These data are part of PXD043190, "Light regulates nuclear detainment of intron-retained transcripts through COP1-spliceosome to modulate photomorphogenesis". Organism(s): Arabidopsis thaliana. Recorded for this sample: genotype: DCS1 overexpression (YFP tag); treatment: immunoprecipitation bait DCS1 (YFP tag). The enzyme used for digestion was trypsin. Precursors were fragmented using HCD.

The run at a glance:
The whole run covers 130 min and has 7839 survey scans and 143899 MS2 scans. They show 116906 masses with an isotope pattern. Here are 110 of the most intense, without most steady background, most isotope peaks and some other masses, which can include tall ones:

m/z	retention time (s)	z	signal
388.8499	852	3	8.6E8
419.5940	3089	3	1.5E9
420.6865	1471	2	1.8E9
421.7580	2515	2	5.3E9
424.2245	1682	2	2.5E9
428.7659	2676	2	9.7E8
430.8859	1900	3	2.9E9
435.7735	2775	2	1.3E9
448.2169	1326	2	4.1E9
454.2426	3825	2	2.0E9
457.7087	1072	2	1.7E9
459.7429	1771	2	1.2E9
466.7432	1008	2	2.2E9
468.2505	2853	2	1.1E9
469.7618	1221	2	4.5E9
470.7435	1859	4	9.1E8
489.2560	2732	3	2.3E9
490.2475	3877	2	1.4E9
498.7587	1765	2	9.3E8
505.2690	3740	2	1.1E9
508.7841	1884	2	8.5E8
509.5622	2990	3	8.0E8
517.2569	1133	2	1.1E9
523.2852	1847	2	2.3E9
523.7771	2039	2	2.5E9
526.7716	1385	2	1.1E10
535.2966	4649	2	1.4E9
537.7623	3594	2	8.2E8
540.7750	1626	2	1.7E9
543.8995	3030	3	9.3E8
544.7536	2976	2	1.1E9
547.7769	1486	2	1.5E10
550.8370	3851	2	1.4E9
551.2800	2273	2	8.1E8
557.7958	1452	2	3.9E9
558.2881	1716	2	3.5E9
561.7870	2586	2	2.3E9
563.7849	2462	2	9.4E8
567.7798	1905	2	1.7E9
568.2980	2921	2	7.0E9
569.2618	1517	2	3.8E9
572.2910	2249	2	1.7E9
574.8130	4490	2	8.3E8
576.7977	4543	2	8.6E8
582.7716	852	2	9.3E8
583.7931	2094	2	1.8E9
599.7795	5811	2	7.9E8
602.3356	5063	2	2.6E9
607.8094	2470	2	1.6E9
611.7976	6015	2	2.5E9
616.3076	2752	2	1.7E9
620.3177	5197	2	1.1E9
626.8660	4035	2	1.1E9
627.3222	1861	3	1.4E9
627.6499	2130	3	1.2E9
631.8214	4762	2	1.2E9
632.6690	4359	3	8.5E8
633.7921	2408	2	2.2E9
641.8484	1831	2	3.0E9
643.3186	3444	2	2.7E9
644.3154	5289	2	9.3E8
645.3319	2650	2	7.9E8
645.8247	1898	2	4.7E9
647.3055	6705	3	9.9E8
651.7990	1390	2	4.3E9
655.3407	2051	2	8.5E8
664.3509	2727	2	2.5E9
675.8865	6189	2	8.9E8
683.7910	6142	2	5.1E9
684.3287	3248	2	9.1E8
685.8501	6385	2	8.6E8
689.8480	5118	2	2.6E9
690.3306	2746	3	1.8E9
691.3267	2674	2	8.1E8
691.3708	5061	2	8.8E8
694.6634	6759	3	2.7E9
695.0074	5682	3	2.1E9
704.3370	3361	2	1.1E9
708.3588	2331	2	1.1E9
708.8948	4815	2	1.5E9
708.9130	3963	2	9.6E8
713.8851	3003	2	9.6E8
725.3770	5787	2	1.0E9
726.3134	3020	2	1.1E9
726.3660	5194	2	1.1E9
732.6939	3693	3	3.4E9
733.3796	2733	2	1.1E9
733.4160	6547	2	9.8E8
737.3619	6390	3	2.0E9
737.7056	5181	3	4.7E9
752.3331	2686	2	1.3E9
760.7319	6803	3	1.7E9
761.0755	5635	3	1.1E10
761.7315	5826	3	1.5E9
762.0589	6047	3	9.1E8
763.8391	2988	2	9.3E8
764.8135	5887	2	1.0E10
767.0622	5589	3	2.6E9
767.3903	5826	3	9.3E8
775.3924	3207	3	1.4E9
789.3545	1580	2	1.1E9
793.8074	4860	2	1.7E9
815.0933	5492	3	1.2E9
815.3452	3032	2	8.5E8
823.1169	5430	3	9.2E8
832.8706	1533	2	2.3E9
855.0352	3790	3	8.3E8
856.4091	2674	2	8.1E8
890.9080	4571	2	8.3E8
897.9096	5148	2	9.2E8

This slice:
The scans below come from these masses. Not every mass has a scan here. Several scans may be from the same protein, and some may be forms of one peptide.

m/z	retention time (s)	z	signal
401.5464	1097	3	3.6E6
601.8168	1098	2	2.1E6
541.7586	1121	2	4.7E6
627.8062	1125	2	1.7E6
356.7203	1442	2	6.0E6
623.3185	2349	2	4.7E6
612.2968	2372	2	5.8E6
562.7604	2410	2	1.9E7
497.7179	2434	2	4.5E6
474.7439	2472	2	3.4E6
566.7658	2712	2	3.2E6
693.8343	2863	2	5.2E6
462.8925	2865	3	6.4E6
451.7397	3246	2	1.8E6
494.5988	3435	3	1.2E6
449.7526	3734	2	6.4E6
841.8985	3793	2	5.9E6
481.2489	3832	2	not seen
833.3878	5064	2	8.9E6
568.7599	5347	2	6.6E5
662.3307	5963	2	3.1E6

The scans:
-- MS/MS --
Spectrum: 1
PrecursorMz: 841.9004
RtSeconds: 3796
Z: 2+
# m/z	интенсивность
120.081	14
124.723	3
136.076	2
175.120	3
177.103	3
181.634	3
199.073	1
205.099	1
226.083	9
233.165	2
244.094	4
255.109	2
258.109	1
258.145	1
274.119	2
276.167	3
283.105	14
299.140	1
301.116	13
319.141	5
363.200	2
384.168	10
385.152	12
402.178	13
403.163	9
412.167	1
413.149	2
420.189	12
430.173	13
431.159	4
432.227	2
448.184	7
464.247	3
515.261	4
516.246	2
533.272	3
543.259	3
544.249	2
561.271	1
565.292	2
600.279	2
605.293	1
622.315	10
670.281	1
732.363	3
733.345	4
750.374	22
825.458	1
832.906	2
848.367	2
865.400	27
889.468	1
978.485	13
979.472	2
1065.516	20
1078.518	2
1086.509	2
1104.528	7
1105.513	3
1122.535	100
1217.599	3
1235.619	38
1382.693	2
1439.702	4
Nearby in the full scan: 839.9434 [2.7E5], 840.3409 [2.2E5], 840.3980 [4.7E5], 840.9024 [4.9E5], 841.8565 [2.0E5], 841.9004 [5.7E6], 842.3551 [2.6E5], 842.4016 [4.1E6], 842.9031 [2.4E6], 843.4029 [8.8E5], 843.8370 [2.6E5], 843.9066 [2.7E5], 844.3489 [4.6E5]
Peak annotations: imm F = 120.08 | y1 = 175.12 | internal GF-CO = 177.10 | internal GF = 205.10 | b2-H2O = 226.08 | b2 = 244.09 | internal IGS = 258.15 | y2 = 276.17 | b3-H2O = 283.11 | b3 = 301.12 | internal NGF = 319.14 | y3 = 363.20 | a4 = 420.19 | b4-H2O = 430.17 | b4-NH3 = 431.16 | internal NGFI = 432.23 | b4 = 448.18 | y4 = 464.25 | y10²⁺ = 533.27 | b5-H2O = 543.26 | b5-NH3 = 544.25 | b5 = 561.27 | y5 = 565.29 | b6-H2O = 600.28 | y6-NH3 = 605.29 | y6 = 622.32 | y7-H2O = 732.36 | y7-NH3 = 733.35 | y7 = 750.37 | precursor-H2O²⁺ = 832.91 | y8-NH3 = 848.37 | y8 = 865.40 | y9 = 978.49 | y10 = 1065.52 | y11-H2O = 1104.53 | y11-NH3 = 1105.51 | y11 = 1122.54 | y12-H2O = 1217.60 | y12 = 1235.62 | y13 = 1382.69 | y14 = 1439.70
Interpretation: ENGFIGSIDQGTTSTR
Probability: 99%

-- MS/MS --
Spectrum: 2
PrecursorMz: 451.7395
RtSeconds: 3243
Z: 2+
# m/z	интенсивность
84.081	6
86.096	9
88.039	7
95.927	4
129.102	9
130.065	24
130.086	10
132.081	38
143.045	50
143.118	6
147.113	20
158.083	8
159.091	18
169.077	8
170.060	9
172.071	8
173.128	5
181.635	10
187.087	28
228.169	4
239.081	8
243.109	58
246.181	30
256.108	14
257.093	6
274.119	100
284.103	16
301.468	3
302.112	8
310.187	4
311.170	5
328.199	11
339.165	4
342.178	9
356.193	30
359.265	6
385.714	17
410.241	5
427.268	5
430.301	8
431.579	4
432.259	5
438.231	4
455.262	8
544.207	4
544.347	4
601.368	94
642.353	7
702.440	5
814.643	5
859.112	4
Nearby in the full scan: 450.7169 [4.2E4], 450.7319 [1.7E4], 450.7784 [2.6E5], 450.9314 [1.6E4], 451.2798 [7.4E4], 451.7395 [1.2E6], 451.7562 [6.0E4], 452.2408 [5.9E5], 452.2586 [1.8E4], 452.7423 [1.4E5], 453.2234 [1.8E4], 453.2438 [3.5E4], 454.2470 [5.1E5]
Peak annotations: imm K-NH3 = 84.08 | imm L/I = 86.10 | a1 = 88.04 | y1-H2O = 129.10 | y1-NH3 = 130.09 | y1 = 147.11 | imm W = 159.09 | internal GN = 172.07 | y2-H2O = 228.17 | internal GNA = 243.11 | y2 = 246.18 | a2 = 274.12 | b2-H2O = 284.10 | b2 = 302.11 | internal GNAI = 356.19 | y3 = 359.27 | y7-NH3²⁺ = 385.71 | y4 = 430.30 | b5 = 544.21 | y5 = 544.35 | y6 = 601.37
Interpretation: DWGNAIVK
Probability: 99%

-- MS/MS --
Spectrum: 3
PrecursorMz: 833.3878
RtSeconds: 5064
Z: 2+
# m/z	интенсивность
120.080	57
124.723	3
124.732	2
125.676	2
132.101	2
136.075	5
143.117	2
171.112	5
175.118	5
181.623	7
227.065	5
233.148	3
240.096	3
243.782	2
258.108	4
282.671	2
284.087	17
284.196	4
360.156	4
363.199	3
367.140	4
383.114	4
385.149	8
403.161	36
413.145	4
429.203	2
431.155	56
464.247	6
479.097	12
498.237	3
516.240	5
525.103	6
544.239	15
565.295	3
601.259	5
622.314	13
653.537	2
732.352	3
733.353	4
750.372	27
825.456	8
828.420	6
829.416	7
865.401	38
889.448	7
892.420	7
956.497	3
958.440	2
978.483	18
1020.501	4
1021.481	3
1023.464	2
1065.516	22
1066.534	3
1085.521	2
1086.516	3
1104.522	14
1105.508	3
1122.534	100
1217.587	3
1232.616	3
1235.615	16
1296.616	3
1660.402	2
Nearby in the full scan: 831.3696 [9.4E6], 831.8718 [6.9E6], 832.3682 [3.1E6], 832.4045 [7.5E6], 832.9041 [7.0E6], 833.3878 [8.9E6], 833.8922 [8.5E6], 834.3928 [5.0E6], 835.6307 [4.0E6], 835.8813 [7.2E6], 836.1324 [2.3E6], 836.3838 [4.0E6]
Against scan 1, the neutral mass is about 17.03 Da lighter. Shared peaks include that scan's y5, y6, y7, y8, y9, y10, y11 and y12. Shifted by that mass: scan 1's b2 to 227.07, b3 to 284.09, b4 to 431.16, b5 to 544.24.
Peak annotations: imm F = 120.08 | internal IG-CO = 143.12 | internal IG = 171.11 | y1 = 175.12 | b2 = 227.07 | b3 = 284.09 | y3 = 363.20 | a4 = 403.16 | b4-H2O = 413.15 | b4 = 431.16 | y4 = 464.25 | a5 = 516.24 | b5 = 544.24 | y5 = 565.30 | b6 = 601.26 | y6 = 622.31 | y7-NH3 = 733.35 | y7 = 750.37 | y8 = 865.40 | y9 = 978.48 | y10 = 1065.52 | y11-H2O = 1104.52 | y11-NH3 = 1105.51 | y11 = 1122.53 | y12 = 1235.62
Interpretation: EN[Ammonia-loss]GFIGSIDQGTTSTR
Probability: 70%

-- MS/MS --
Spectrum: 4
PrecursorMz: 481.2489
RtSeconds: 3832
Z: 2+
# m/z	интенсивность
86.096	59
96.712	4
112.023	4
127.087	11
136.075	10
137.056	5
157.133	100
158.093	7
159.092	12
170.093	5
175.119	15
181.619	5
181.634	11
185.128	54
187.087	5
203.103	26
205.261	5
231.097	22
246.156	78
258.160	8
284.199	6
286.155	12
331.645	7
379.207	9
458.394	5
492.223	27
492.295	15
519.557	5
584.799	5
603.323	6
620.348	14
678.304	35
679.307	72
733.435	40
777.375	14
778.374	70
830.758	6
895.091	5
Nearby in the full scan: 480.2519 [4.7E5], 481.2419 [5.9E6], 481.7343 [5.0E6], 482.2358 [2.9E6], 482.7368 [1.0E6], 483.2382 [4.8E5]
Peak annotations: imm L/I = 86.10 | a2 = 157.13 | y1-NH3 = 158.09 | imm W = 159.09 | y1 = 175.12 | b2 = 185.13 | y2 = 246.16 | internal VW-CO = 258.16 | b3 = 284.20 | internal VW = 286.16 | y4 = 492.22 | y5 = 678.30 | y6 = 777.38
Interpretation: AIVWMDAR
Probability: 98%

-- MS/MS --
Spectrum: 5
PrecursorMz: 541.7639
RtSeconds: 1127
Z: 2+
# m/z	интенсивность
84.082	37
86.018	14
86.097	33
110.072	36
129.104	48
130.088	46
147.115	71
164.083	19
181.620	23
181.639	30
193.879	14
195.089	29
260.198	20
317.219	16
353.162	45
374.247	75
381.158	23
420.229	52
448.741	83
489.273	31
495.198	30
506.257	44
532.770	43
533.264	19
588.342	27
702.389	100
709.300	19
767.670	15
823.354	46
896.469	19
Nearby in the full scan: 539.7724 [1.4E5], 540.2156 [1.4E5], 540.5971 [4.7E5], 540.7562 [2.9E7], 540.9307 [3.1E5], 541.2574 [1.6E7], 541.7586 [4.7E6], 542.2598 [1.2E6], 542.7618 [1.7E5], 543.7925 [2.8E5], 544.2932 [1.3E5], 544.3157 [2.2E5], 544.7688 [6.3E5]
Peak annotations: imm K-NH3 = 84.08 | imm L/I = 86.10 | imm H = 110.07 | y1-H2O = 129.10 | y1-NH3 = 130.09 | y1 = 147.12 | internal GH = 195.09 | y2 = 260.20 | y3 = 317.22 | a4 = 353.16 | y4 = 374.25 | b4 = 381.16 | y8²⁺ = 420.23 | y9²⁺ = 448.74 | y5 = 489.27 | b5 = 495.20 | y10²⁺ = 506.26 | precursor-H2O²⁺ = 532.77 | precursor-NH3²⁺ = 533.26 | y6 = 588.34 | y7 = 702.39 | b7 = 709.30 | b9 = 823.35 | y9 = 896.47
Interpretation: ADGHNVDGGLK
Probability: 99%

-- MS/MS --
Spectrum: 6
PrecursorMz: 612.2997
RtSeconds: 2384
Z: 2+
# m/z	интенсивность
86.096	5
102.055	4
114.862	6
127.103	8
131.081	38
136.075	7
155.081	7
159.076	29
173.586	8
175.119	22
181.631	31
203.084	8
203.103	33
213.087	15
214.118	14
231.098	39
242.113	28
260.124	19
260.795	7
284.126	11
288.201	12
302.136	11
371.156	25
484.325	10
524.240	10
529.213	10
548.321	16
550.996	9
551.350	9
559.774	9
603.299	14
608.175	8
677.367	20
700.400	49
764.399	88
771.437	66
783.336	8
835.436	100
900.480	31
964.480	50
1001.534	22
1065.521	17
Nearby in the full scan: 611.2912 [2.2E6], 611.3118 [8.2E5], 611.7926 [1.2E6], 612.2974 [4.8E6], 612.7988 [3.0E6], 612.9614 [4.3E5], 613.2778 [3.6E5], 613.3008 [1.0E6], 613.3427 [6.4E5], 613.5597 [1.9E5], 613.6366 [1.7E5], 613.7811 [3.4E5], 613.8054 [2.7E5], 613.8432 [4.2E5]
Peak annotations: imm L/I = 86.10 | imm E = 102.06 | a2 = 131.08 | b2 = 159.08 | y1 = 175.12 | internal TE-CO = 203.10 | internal TE-H2O = 213.09 | internal TE = 231.10 | b3-H2O = 242.11 | b3 = 260.12 | internal ATE-H2O = 284.13 | y2 = 288.20 | internal ATE = 302.14 | b4-H2O = 371.16 | y4-CH4SO = 484.33 | y4 = 548.32 | y10-H2O²⁺ = 559.77 | precursor-H2O²⁺ = 603.30 | y5 = 677.37 | y6-CH4SO = 700.40 | y6 = 764.40 | y7-CH4SO = 771.44 | y7 = 835.44 | y8-CH4SO = 900.48 | y8 = 964.48 | y9 = 1065.52
Interpretation: SATEASEM[Oxidation]ILR
Probability: 99%

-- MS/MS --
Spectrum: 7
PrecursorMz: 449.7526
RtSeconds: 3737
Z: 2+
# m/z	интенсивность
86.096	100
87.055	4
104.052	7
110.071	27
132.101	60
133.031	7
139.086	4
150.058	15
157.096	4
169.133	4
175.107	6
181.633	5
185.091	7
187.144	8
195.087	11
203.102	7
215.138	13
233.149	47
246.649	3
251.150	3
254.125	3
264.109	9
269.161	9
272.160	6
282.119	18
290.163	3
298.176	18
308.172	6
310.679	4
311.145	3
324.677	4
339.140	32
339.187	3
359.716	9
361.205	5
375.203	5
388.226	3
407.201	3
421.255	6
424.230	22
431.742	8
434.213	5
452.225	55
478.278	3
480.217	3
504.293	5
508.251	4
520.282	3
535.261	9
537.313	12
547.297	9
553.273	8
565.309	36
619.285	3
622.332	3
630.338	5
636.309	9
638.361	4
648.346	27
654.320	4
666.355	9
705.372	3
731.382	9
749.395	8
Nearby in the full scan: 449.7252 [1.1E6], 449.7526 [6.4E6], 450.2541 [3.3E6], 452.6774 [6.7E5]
Peak annotations: imm L/I = 86.10 | imm H = 110.07 | y1 = 132.10 | internal TT-CO = 175.11 | internal TT-H2O = 185.09 | internal GH = 195.09 | internal TT = 203.10 | y2-H2O = 215.14 | y2 = 233.15 | a3 = 254.13 | b3-H2O = 264.11 | b3 = 282.12 | internal HGL = 308.17 | a4 = 311.15 | b7-H2O²⁺ = 324.68 | b4 = 339.14 | b8-H2O²⁺ = 375.20 | internal HGLL = 421.26 | a5 = 424.23 | b5-H2O = 434.21 | b5 = 452.23 | a6 = 537.31 | b6-H2O = 547.30 | b6 = 565.31 | a7 = 638.36 | b7-H2O = 648.35 | b7 = 666.36 | b8-H2O = 749.40
Interpretation: SGHGLLTTL
Probability: 99%

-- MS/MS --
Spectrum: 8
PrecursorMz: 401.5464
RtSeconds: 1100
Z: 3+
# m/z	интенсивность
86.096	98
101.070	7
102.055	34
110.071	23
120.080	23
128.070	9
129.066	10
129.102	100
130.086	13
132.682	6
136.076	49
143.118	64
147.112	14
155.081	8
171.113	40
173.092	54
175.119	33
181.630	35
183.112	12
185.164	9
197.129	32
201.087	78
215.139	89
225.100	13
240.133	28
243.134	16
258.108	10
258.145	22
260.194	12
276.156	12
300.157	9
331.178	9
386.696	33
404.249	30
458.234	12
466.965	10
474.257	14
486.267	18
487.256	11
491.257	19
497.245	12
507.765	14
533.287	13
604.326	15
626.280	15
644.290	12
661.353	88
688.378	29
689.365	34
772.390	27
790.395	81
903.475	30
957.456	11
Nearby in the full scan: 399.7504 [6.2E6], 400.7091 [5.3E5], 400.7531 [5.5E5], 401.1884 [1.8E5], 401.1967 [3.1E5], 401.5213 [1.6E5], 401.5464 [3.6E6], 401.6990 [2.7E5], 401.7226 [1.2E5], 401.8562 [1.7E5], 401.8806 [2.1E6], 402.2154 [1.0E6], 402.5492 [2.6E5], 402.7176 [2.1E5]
Peak annotations: imm L/I = 86.10 | internal GA-CO = 101.07 | imm E = 102.06 | internal GA = 129.07 | y1-H2O = 129.10 | y1-NH3 = 130.09 | a2 = 143.12 | y1 = 147.11 | b2 = 171.11 | internal AE-CO = 173.09 | internal AE = 201.09 | internal EI-CO = 215.14 | internal EI = 243.13 | internal EGA = 258.11 | y2-H2O = 258.15 | y2 = 276.16 | b3 = 300.16 | y6²⁺ = 331.18 | y7-H2O²⁺ = 386.70 | y3 = 404.25 | y9-H2O²⁺ = 507.77 | y4 = 533.29 | y5 = 604.33 | y6 = 661.35 | y7-H2O = 772.39 | y7 = 790.40 | y8 = 903.48
Interpretation: VAEIEGAEKEK
Probability: 99%

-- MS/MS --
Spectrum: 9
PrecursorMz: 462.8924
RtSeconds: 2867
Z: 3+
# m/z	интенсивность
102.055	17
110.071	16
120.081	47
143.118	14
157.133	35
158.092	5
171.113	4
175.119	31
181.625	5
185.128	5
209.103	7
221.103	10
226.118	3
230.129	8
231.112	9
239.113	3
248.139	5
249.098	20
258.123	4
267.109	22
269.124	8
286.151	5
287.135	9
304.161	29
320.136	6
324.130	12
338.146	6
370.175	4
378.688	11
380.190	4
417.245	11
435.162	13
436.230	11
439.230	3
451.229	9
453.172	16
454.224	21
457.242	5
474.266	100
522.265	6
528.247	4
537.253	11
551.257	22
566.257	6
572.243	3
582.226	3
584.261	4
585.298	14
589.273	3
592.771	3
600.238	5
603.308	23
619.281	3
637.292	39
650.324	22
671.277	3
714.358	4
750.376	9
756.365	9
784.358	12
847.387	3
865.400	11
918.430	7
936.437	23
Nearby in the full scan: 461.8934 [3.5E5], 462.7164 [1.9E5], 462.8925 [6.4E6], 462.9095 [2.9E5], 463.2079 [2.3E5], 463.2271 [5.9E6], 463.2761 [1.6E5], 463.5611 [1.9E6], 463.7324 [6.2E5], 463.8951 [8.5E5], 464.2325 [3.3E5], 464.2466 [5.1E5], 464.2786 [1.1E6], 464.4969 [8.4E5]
Peak annotations: imm E = 102.06 | imm H = 110.07 | imm F = 120.08 | internal GI-CO = 143.12 | a2 = 157.13 | y1-NH3 = 158.09 | internal GI = 171.11 | y1 = 175.12 | b2 = 185.13 | internal HA = 209.10 | b4²⁺ = 226.12 | internal EH-CO = 239.11 | internal EH-H2O = 249.10 | internal EH = 267.11 | y2-H2O = 286.15 | y2-NH3 = 287.14 | y2 = 304.16 | internal EHA-H2O = 320.14 | internal HAD = 324.13 | internal EHA = 338.15 | internal IEH = 380.19 | y3 = 417.25 | b4 = 451.23 | internal EHAD = 453.17 | y4-NH3 = 457.24 | y4 = 474.27 | b5 = 522.27 | y9-H2O²⁺ = 528.25 | y9²⁺ = 537.25 | y5-H2O = 585.30 | y10-H2O²⁺ = 592.77 | y5 = 603.31 | b6-H2O = 619.28 | b6 = 637.29 | y6 = 750.38 | a7 = 756.37 | b7 = 784.36 | y7-H2O = 847.39 | y7 = 865.40 | y8-H2O = 918.43 | y8 = 936.44
Interpretation: AIEHADFEGIER
Probability: 99%

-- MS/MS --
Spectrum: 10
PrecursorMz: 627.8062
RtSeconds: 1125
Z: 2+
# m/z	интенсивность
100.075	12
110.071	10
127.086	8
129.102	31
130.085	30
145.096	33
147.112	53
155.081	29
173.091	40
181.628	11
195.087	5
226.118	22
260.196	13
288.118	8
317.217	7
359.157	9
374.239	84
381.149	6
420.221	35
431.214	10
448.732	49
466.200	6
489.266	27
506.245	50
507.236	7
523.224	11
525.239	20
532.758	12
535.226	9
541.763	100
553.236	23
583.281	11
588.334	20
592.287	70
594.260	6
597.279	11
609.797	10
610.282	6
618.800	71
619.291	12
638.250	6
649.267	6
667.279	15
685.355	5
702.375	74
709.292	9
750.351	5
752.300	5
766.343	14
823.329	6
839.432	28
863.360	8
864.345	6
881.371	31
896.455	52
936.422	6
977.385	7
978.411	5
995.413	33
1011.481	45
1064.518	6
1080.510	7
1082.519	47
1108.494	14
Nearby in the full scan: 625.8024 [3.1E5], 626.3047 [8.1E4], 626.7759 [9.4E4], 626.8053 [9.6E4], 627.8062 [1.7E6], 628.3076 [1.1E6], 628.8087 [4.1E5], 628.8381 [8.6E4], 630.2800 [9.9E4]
Relative to scan 5, the neutral mass is about 172.08 Da heavier. Recurring here: scan 5's y4, y5, y6, y7, y8²⁺, y9, y9²⁺ and y10²⁺. Shifted by that mass: that scan's b4 to 553.24 (b6 here), b5 to 667.28 (b7 here), b7 to 881.37 (b9 here).
Peak annotations: imm H = 110.07 | y1-H2O = 129.10 | y1-NH3 = 130.09 | a2 = 145.10 | y1 = 147.11 | b2-H2O = 155.08 | b2 = 173.09 | internal GH = 195.09 | b3-H2O = 226.12 | y2 = 260.20 | internal TAD = 288.12 | y3 = 317.22 | b4 = 359.16 | y4 = 374.24 | internal ADGH = 381.15 | y8²⁺ = 420.22 | y9²⁺ = 448.73 | internal HNVD = 466.20 | y5 = 489.27 | y10²⁺ = 506.25 | a6 = 525.24 | y11-H2O²⁺ = 532.76 | b6-H2O = 535.23 | y11²⁺ = 541.76 | b6 = 553.24 | y12-H2O²⁺ = 583.28 | y6 = 588.33 | y12²⁺ = 592.29 | precursor-H2O²⁺ = 618.80 | precursor-NH3²⁺ = 619.29 | b7-H2O = 649.27 | b7 = 667.28 | y7-NH3 = 685.36 | y7 = 702.38 | b8 = 766.34 | y8 = 839.43 | b9-H2O = 863.36 | b9-NH3 = 864.35 | b9 = 881.37 | y9 = 896.46 | b11 = 995.41 | y10 = 1011.48 | y11-H2O = 1064.52 | a12 = 1080.51 | y11 = 1082.52 | b12 = 1108.49
Interpretation: ATADGHNVDGGLK
Probability: 99%

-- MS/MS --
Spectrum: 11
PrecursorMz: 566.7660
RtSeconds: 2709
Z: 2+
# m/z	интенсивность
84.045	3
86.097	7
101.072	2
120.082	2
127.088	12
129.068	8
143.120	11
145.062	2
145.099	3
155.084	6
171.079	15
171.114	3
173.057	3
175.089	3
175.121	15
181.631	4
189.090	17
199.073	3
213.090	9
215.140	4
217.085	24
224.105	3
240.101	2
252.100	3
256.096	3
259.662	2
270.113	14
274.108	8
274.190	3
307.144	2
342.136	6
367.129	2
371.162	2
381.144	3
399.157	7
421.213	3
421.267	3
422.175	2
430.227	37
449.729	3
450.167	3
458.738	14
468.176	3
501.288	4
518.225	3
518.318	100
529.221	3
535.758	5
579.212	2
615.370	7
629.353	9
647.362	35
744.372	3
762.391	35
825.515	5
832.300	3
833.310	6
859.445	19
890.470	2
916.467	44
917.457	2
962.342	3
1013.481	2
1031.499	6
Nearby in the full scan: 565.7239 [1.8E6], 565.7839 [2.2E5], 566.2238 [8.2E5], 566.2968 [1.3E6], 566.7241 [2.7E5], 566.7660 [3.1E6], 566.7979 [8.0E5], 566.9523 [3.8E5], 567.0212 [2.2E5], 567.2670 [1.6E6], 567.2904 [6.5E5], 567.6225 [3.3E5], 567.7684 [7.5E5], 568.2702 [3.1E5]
Peak annotations: imm E-H2O = 84.05 | imm F = 120.08 | internal GP-CO = 127.09 | internal DG-CO = 145.06 | internal GP = 155.08 | internal DG = 173.06 | y1 = 175.12 | a2 = 189.09 | b2-H2O = 199.07 | internal PD = 213.09 | b2 = 217.09 | b3-H2O = 256.10 | internal DGP = 270.11 | b3 = 274.11 | y2 = 274.19 | internal PDE = 342.14 | b4 = 371.16 | internal GPDE = 399.16 | y3 = 421.27 | y7²⁺ = 430.23 | y8-H2O²⁺ = 449.73 | y8²⁺ = 458.74 | b5-H2O = 468.18 | y4-NH3 = 501.29 | y4 = 518.32 | y5-H2O = 629.35 | y5 = 647.36 | y6 = 762.39 | y7 = 859.45 | y8 = 916.47 | y9-H2O = 1013.48 | y9 = 1031.50
Interpretation: TDGPDEPFVR
Probability: 99%

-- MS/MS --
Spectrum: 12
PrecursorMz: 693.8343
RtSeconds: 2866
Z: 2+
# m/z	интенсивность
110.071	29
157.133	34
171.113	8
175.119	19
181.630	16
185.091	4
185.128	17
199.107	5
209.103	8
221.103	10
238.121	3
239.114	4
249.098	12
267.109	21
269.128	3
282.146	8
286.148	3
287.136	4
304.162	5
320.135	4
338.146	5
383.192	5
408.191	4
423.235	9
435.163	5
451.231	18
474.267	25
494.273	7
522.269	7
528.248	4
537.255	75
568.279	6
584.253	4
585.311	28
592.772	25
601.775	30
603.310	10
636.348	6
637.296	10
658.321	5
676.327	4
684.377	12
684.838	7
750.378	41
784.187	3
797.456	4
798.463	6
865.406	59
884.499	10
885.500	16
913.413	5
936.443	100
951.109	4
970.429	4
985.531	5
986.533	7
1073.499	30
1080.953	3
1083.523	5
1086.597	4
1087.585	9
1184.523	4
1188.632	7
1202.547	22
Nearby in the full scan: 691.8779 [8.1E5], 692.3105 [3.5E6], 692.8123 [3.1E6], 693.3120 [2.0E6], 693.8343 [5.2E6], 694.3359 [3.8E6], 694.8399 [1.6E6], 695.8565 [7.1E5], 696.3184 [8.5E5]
Same neutral mass as scan 9, in a different charge state and at about the same time. Shared peaks include scan 9's y1, y2, y4, y5, y6, y7, y8 and y9²⁺.
Peak annotations: imm H = 110.07 | a2 = 157.13 | internal GI = 171.11 | y1 = 175.12 | b2 = 185.13 | internal HA = 209.10 | internal EH-CO = 239.11 | internal EH-H2O = 249.10 | internal EH = 267.11 | y2-H2O = 286.15 | y2-NH3 = 287.14 | y2 = 304.16 | internal EHA-H2O = 320.14 | internal EHA = 338.15 | a4 = 423.24 | b4 = 451.23 | y4 = 474.27 | a5 = 494.27 | b5 = 522.27 | y9-H2O²⁺ = 528.25 | y9²⁺ = 537.26 | y10-H2O²⁺ = 592.77 | y10²⁺ = 601.78 | y5 = 603.31 | b6 = 637.30 | y11²⁺ = 658.32 | precursor-H2O²⁺ = 684.84 | y6 = 750.38 | y7 = 865.41 | b8 = 913.41 | y8 = 936.44 | b9 = 970.43 | y9 = 1073.50 | y10 = 1202.55
Interpretation: AIEHADFEGIER
Probability: 99%

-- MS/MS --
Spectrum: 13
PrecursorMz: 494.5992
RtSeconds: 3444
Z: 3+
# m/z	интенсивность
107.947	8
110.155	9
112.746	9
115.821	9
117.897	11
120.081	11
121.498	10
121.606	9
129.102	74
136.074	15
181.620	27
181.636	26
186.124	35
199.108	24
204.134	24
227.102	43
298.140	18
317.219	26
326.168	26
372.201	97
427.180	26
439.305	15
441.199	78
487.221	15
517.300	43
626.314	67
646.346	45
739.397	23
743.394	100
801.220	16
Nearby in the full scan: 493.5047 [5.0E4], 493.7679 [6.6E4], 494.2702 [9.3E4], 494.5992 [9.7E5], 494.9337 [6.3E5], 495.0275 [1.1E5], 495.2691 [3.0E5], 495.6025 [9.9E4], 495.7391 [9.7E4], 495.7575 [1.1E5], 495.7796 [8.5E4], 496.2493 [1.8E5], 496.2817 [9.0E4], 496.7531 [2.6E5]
Peak annotations: y1-H2O = 129.10 | b2 = 186.12 | internal PE-CO = 199.11 | y2 = 204.13 | internal PE = 227.10 | internal PEA = 298.14 | y3 = 317.22 | y7²⁺ = 372.20 | internal PEAE = 427.18 | internal PEVD = 441.20 | y5 = 517.30 | b6 = 626.31 | y6 = 646.35 | b7 = 739.40 | y7 = 743.39
Interpretation: GKPEVDLPEAEIGK
Probability: 99%

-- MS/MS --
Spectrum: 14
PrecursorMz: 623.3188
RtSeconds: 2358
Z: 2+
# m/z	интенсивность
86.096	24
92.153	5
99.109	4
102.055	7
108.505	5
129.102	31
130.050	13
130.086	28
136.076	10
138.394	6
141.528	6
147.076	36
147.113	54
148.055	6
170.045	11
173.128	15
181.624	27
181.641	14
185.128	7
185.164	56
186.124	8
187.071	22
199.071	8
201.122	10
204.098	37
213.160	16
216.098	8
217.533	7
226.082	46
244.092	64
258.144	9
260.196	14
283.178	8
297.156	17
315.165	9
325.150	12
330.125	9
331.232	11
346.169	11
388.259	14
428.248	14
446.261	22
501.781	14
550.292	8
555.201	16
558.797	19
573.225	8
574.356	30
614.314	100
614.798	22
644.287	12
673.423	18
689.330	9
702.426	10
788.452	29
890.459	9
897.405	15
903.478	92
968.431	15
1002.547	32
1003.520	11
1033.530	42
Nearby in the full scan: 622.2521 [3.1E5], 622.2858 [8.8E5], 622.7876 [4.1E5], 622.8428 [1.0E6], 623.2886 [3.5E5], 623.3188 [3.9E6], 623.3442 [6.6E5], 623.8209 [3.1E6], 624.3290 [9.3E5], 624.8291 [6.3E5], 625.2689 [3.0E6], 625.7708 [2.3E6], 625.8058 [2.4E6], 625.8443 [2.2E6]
Peak annotations: imm L/I = 86.10 | a1 = 102.06 | y1-H2O = 129.10 | y1-NH3 = 130.09 | y1 = 147.11 | internal AI = 185.13 | internal DA = 187.07 | a2 = 216.10 | b2-H2O = 226.08 | b2 = 244.09 | y2 = 260.20 | a3 = 315.17 | b3-H2O = 325.15 | y3 = 331.23 | y4-H2O = 428.25 | y4 = 446.26 | y9²⁺ = 501.78 | y10-NH3²⁺ = 550.29 | b5-H2O = 555.20 | y10²⁺ = 558.80 | y5 = 574.36 | precursor-H2O²⁺ = 614.31 | y6 = 673.42 | y7 = 788.45 | b8-H2O = 897.41 | y8 = 903.48 | b9-H2O = 968.43 | y9 = 1002.55
Interpretation: ENVDDVKDAIK
Probability: 99%

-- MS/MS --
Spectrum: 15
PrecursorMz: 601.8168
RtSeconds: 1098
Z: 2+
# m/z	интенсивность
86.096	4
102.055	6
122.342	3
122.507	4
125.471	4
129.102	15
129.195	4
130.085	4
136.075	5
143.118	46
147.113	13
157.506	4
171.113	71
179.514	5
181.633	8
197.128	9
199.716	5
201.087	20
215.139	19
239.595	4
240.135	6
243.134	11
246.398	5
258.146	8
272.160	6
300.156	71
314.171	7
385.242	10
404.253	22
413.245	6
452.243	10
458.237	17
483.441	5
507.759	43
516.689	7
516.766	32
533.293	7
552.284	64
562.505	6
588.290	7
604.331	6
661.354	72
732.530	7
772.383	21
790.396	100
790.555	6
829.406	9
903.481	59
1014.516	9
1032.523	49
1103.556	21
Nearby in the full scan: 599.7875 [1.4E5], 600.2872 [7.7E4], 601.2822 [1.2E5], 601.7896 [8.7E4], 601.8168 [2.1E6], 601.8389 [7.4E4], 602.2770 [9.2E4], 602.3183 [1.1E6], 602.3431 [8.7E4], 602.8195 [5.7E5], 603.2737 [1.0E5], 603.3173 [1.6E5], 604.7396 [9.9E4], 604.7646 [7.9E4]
The same neutral mass as scan 8, in a different charge state and at about the same time. Recurring here: that scan's b3, y1, y3, y4, y5, y6, y7 and y8.
Peak annotations: imm L/I = 86.10 | imm E = 102.06 | y1-H2O = 129.10 | y1-NH3 = 130.09 | a2 = 143.12 | y1 = 147.11 | b2 = 171.11 | internal AE = 201.09 | internal EI-CO = 215.14 | internal EI = 243.13 | y2-H2O = 258.15 | a3 = 272.16 | b3 = 300.16 | internal AEI = 314.17 | y3 = 404.25 | b4 = 413.25 | y8²⁺ = 452.24 | y9-H2O²⁺ = 507.76 | y9²⁺ = 516.77 | y4 = 533.29 | y10²⁺ = 552.28 | y5 = 604.33 | y6 = 661.35 | y7-H2O = 772.38 | y7 = 790.40 | y8 = 903.48 | y9-H2O = 1014.52 | y9 = 1032.52 | y10 = 1103.56
Interpretation: VAEIEGAEKEK
Probability: 99%

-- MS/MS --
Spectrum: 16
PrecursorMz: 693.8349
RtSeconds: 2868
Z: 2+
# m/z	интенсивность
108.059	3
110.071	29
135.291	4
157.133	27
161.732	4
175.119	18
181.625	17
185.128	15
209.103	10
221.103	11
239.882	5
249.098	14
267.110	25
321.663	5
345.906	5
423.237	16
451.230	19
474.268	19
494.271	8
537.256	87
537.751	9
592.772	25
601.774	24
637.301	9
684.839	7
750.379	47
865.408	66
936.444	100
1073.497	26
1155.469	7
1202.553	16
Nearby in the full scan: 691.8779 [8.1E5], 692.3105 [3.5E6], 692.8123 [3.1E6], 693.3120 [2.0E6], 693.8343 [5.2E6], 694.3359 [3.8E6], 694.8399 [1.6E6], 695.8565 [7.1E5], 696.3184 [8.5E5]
The same neutral mass as scan 9, at another charge and at about the same time. The peaks in common include scan 9's b4, b6, y1, y4, y6, y7, y8 and y9²⁺.
Peak annotations: imm H = 110.07 | a2 = 157.13 | y1 = 175.12 | b2 = 185.13 | internal HA = 209.10 | internal EH-H2O = 249.10 | internal EH = 267.11 | a4 = 423.24 | b4 = 451.23 | y4 = 474.27 | y9²⁺ = 537.26 | y10-H2O²⁺ = 592.77 | y10²⁺ = 601.77 | b6 = 637.30 | precursor-H2O²⁺ = 684.84 | y6 = 750.38 | y7 = 865.41 | y8 = 936.44 | y9 = 1073.50 | y10 = 1202.55
Interpretation: AIEHADFEGIER
Probability: 99%

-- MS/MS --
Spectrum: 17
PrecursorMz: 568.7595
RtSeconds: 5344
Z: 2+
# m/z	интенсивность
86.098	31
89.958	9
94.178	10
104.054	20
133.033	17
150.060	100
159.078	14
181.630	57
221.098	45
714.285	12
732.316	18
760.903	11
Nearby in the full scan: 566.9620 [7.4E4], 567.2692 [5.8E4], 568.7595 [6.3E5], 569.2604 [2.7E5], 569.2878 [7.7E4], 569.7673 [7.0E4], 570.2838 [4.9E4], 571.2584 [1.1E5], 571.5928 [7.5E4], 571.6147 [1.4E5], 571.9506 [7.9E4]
Peak annotations: imm L/I = 86.10 | imm M = 104.05 | y1 = 150.06 | b2 = 159.08 | y2 = 221.10 | b7-H2O = 714.29 | b7 = 732.32
Interpretation: SASEIEDLAAM
Probability: 85%

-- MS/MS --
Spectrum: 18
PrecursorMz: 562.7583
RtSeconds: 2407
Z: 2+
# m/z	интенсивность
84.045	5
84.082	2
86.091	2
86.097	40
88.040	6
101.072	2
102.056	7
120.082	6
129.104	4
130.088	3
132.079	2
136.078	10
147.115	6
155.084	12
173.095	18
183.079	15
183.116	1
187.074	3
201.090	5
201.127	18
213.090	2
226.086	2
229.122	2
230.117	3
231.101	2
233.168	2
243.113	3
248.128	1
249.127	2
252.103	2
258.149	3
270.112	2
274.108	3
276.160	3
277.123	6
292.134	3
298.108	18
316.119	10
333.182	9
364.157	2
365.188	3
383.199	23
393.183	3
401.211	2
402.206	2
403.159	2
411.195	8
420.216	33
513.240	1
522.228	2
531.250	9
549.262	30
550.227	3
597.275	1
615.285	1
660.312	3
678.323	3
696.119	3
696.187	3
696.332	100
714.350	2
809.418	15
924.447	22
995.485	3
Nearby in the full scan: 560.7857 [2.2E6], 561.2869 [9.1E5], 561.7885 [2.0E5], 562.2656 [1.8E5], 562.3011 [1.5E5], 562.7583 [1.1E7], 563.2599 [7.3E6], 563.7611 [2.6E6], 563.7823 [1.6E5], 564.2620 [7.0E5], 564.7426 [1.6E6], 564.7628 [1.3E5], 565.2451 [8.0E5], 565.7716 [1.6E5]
Peak annotations: imm E-H2O = 84.05 | imm K-NH3 = 84.08 | imm L/I = 86.10 | imm D = 88.04 | a1 = 102.06 | imm F = 120.08 | y1-H2O = 129.10 | y1-NH3 = 130.09 | y1 = 147.12 | a2 = 173.10 | b2-H2O = 183.08 | internal AD = 187.07 | b2 = 201.09 | internal DI-CO = 201.13 | internal DI = 229.12 | internal FE-CO = 249.13 | y2-H2O = 258.15 | internal ESG = 274.11 | y2 = 276.16 | internal FE = 277.12 | b3-H2O = 298.11 | b3 = 316.12 | y3 = 333.18 | internal FES = 364.16 | y4-H2O = 402.21 | b4-H2O = 411.20 | y4 = 420.22 | y5-H2O = 531.25 | y5 = 549.26 | y6-H2O = 678.32 | y6 = 696.33 | y7 = 809.42 | y8 = 924.45 | y9 = 995.49
Interpretation: EADIFESGEK
Probability: 99%

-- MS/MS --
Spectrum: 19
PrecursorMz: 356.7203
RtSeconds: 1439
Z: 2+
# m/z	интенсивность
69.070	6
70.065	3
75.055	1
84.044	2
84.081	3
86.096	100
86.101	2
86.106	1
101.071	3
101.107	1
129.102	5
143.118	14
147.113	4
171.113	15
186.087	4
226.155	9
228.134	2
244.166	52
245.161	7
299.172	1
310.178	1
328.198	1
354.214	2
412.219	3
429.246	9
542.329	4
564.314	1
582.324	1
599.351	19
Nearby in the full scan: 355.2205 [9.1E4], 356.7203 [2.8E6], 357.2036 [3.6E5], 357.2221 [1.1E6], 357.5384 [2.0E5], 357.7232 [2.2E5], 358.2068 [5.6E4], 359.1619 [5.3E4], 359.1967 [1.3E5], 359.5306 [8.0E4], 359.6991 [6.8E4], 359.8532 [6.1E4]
Peak annotations: imm P = 70.07 | imm Q-NH3 = 84.04 | imm K-NH3 = 84.08 | imm L/I = 86.10 | imm Q = 101.07 | imm K = 101.11 | y1-H2O = 129.10 | a2 = 143.12 | y1 = 147.11 | b2 = 171.11 | internal GQ = 186.09 | y2-H2O = 226.16 | internal GIG = 228.13 | y2 = 244.17 | internal IGQ = 299.17 | y3-H2O = 354.21 | y4-NH3 = 412.22 | y4 = 429.25 | y5 = 542.33 | y6-NH3 = 582.32 | y6 = 599.35
Interpretation: IGIGQPK
Probability: 90%

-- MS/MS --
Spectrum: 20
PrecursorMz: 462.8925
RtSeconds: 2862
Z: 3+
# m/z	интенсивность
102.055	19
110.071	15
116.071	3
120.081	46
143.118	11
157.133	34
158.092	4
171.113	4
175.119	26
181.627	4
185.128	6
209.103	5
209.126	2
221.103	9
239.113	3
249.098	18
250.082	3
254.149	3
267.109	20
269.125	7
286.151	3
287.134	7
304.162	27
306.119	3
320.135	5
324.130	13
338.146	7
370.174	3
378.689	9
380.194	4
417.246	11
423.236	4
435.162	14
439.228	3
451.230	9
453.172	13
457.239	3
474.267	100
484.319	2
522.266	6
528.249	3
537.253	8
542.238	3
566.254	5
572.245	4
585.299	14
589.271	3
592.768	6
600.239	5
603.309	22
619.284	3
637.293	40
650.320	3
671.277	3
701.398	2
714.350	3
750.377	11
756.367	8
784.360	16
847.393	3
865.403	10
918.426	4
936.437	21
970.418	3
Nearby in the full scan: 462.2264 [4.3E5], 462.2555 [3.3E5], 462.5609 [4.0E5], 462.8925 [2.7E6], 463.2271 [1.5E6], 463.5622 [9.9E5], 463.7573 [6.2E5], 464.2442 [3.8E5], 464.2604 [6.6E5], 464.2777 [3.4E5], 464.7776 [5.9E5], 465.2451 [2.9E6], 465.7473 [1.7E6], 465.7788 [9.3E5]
Same precursor as scan 9 and at about the same time. Shared peaks include scan 9's y2, y3, y4, y5, y6, y7, y8 and y9²⁺.
Peak annotations: imm E = 102.06 | imm H = 110.07 | imm F = 120.08 | internal GI-CO = 143.12 | a2 = 157.13 | y1-NH3 = 158.09 | internal GI = 171.11 | y1 = 175.12 | b2 = 185.13 | internal HA = 209.10 | y3²⁺ = 209.13 | internal EH-CO = 239.11 | internal EH-H2O = 249.10 | internal EH = 267.11 | y2-H2O = 286.15 | y2-NH3 = 287.13 | y2 = 304.16 | internal EHA-H2O = 320.14 | internal HAD = 324.13 | internal EHA = 338.15 | internal IEH = 380.19 | y3 = 417.25 | a4 = 423.24 | b4 = 451.23 | internal EHAD = 453.17 | y4-NH3 = 457.24 | y4 = 474.27 | b5 = 522.27 | y9-H2O²⁺ = 528.25 | y9²⁺ = 537.25 | y5-H2O = 585.30 | y10-H2O²⁺ = 592.77 | y5 = 603.31 | b6-H2O = 619.28 | b6 = 637.29 | y6 = 750.38 | a7 = 756.37 | b7 = 784.36 | y7-H2O = 847.39 | y7 = 865.40 | y8-H2O = 918.43 | y8 = 936.44 | b9 = 970.42
Interpretation: AIEHADFEGIER
Probability: 99%

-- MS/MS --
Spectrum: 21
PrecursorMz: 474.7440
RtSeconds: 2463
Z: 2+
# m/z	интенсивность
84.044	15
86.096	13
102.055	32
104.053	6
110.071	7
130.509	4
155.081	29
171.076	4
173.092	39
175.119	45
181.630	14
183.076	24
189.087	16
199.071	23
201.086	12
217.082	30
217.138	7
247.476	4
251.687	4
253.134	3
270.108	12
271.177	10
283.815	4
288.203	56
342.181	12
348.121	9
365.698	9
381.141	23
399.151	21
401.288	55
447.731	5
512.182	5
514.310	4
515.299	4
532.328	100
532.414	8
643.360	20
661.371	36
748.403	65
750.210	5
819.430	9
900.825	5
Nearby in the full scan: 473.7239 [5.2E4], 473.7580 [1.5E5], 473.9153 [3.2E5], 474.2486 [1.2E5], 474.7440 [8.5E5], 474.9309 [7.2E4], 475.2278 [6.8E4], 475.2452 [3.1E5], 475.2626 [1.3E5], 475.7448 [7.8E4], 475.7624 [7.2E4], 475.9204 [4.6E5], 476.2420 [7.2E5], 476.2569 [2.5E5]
Peak annotations: imm E-H2O = 84.04 | imm L/I = 86.10 | a1 = 102.06 | imm M = 104.05 | a2 = 173.09 | y1 = 175.12 | b2-H2O = 183.08 | internal SE-CO = 189.09 | internal SE-H2O = 199.07 | b2 = 201.09 | internal SE = 217.08 | b3-H2O = 270.11 | y2-NH3 = 271.18 | y2 = 288.20 | internal SEM = 348.12 | y6-H2O²⁺ = 365.70 | b4-H2O = 399.15 | y3 = 401.29 | y4-NH3 = 515.30 | y4 = 532.33 | y5-H2O = 643.36 | y5 = 661.37 | y6 = 748.40
Interpretation: EASEMILR
Probability: 99%

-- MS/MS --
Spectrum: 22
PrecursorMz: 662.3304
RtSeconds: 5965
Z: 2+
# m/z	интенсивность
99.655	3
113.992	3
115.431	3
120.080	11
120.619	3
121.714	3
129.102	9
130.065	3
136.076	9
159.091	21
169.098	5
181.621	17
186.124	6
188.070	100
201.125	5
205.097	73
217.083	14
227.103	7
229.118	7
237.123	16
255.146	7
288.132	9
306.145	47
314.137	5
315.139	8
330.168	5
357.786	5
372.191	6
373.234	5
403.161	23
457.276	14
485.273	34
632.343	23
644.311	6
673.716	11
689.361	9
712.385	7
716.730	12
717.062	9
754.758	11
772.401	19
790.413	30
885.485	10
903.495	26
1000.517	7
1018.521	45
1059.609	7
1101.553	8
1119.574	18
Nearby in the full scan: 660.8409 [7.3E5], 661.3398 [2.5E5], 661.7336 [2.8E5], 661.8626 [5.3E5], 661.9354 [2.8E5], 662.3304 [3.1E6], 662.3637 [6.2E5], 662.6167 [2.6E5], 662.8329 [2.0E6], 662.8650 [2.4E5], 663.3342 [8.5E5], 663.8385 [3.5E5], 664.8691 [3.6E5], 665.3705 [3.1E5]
Peak annotations: imm F = 120.08 | imm W = 159.09 | b2-NH3 = 169.10 | b2 = 186.12 | internal ID-CO = 201.13 | y1 = 205.10 | internal DT = 217.08 | internal ID = 229.12 | y2-H2O = 288.13 | y2 = 306.15 | internal TID = 330.17 | b4 = 372.19 | y3-H2O = 403.16 | a5 = 457.28 | b5 = 485.27 | b6 = 632.34 | b7 = 689.36 | b8-H2O = 772.40 | b8 = 790.41 | b9-H2O = 885.49 | b9 = 903.50 | b10-H2O = 1000.52 | b10 = 1018.52 | b11-H2O = 1101.55 | b11 = 1119.57
Interpretation: KGDAIFGTIDTW
Probability: 99%

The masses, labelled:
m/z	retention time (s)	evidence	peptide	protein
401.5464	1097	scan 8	VAEIEGAEKEK	CCT2
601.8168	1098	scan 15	VAEIEGAEKEK	CCT2
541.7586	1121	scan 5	ADGHNVDGGLK	GLPK
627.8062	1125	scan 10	ATADGHNVDGGLK	GLPK
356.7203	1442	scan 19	IGIGQPK	CCT2
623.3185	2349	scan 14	ENVDDVKDAIK	GLPK
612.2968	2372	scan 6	SATEASEM[Oxidation]ILR	CCT2
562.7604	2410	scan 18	EADIFESGEK	GLPK
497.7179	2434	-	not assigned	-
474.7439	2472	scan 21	EASEMILR	CCT2
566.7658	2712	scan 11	TDGPDEPFVR	At5g26710
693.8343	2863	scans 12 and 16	AIEHADFEGIER	CCT2
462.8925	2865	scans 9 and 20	AIEHADFEGIER	CCT2
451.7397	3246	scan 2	DWGNAIVK	At5g26710
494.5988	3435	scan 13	GKPEVDLPEAEIGK	At5g26710
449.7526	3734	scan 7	SGHGLLTTL	GLPK
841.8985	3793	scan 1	ENGFIGSIDQGTTSTR	GLPK
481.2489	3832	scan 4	AIVWMDAR	GLPK
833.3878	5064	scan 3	EN[Ammonia-loss]GFIGSIDQGTTSTR (uncertain)	GLPK, if the peptide is right
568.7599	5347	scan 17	SASEIEDLAAM	GLPK
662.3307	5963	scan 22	KGDAIFGTIDTW	GLPK

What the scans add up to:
- Scans 1, 4, 5, 7, 10, 14, 17, 18 and 22: 9 peptides of Glycerol kinase (GLPK, Q9M8L4). These scans cover residues 4-19, 69-81, 106-113, 154-176, 291-299, 336-346 and 475-484 of its 522 residues. Scan 3 may belong here too.
- Scans 2, 11 and 13: 3 peptides of Glutamate--tRNA ligase, cytoplasmic (At5g26710, O82462). These scans cover residues 200-213, 537-546 and 588-595 of its 719 residues.
- Scans 6, 8, 9, 12, 15, 16, 19, 20 and 21: 5 peptides of T-complex protein 1 subunit beta (CCT2, Q940P8). These scans cover residues 219-225, 259-269, 306-317 and 501-511 of its 527 residues.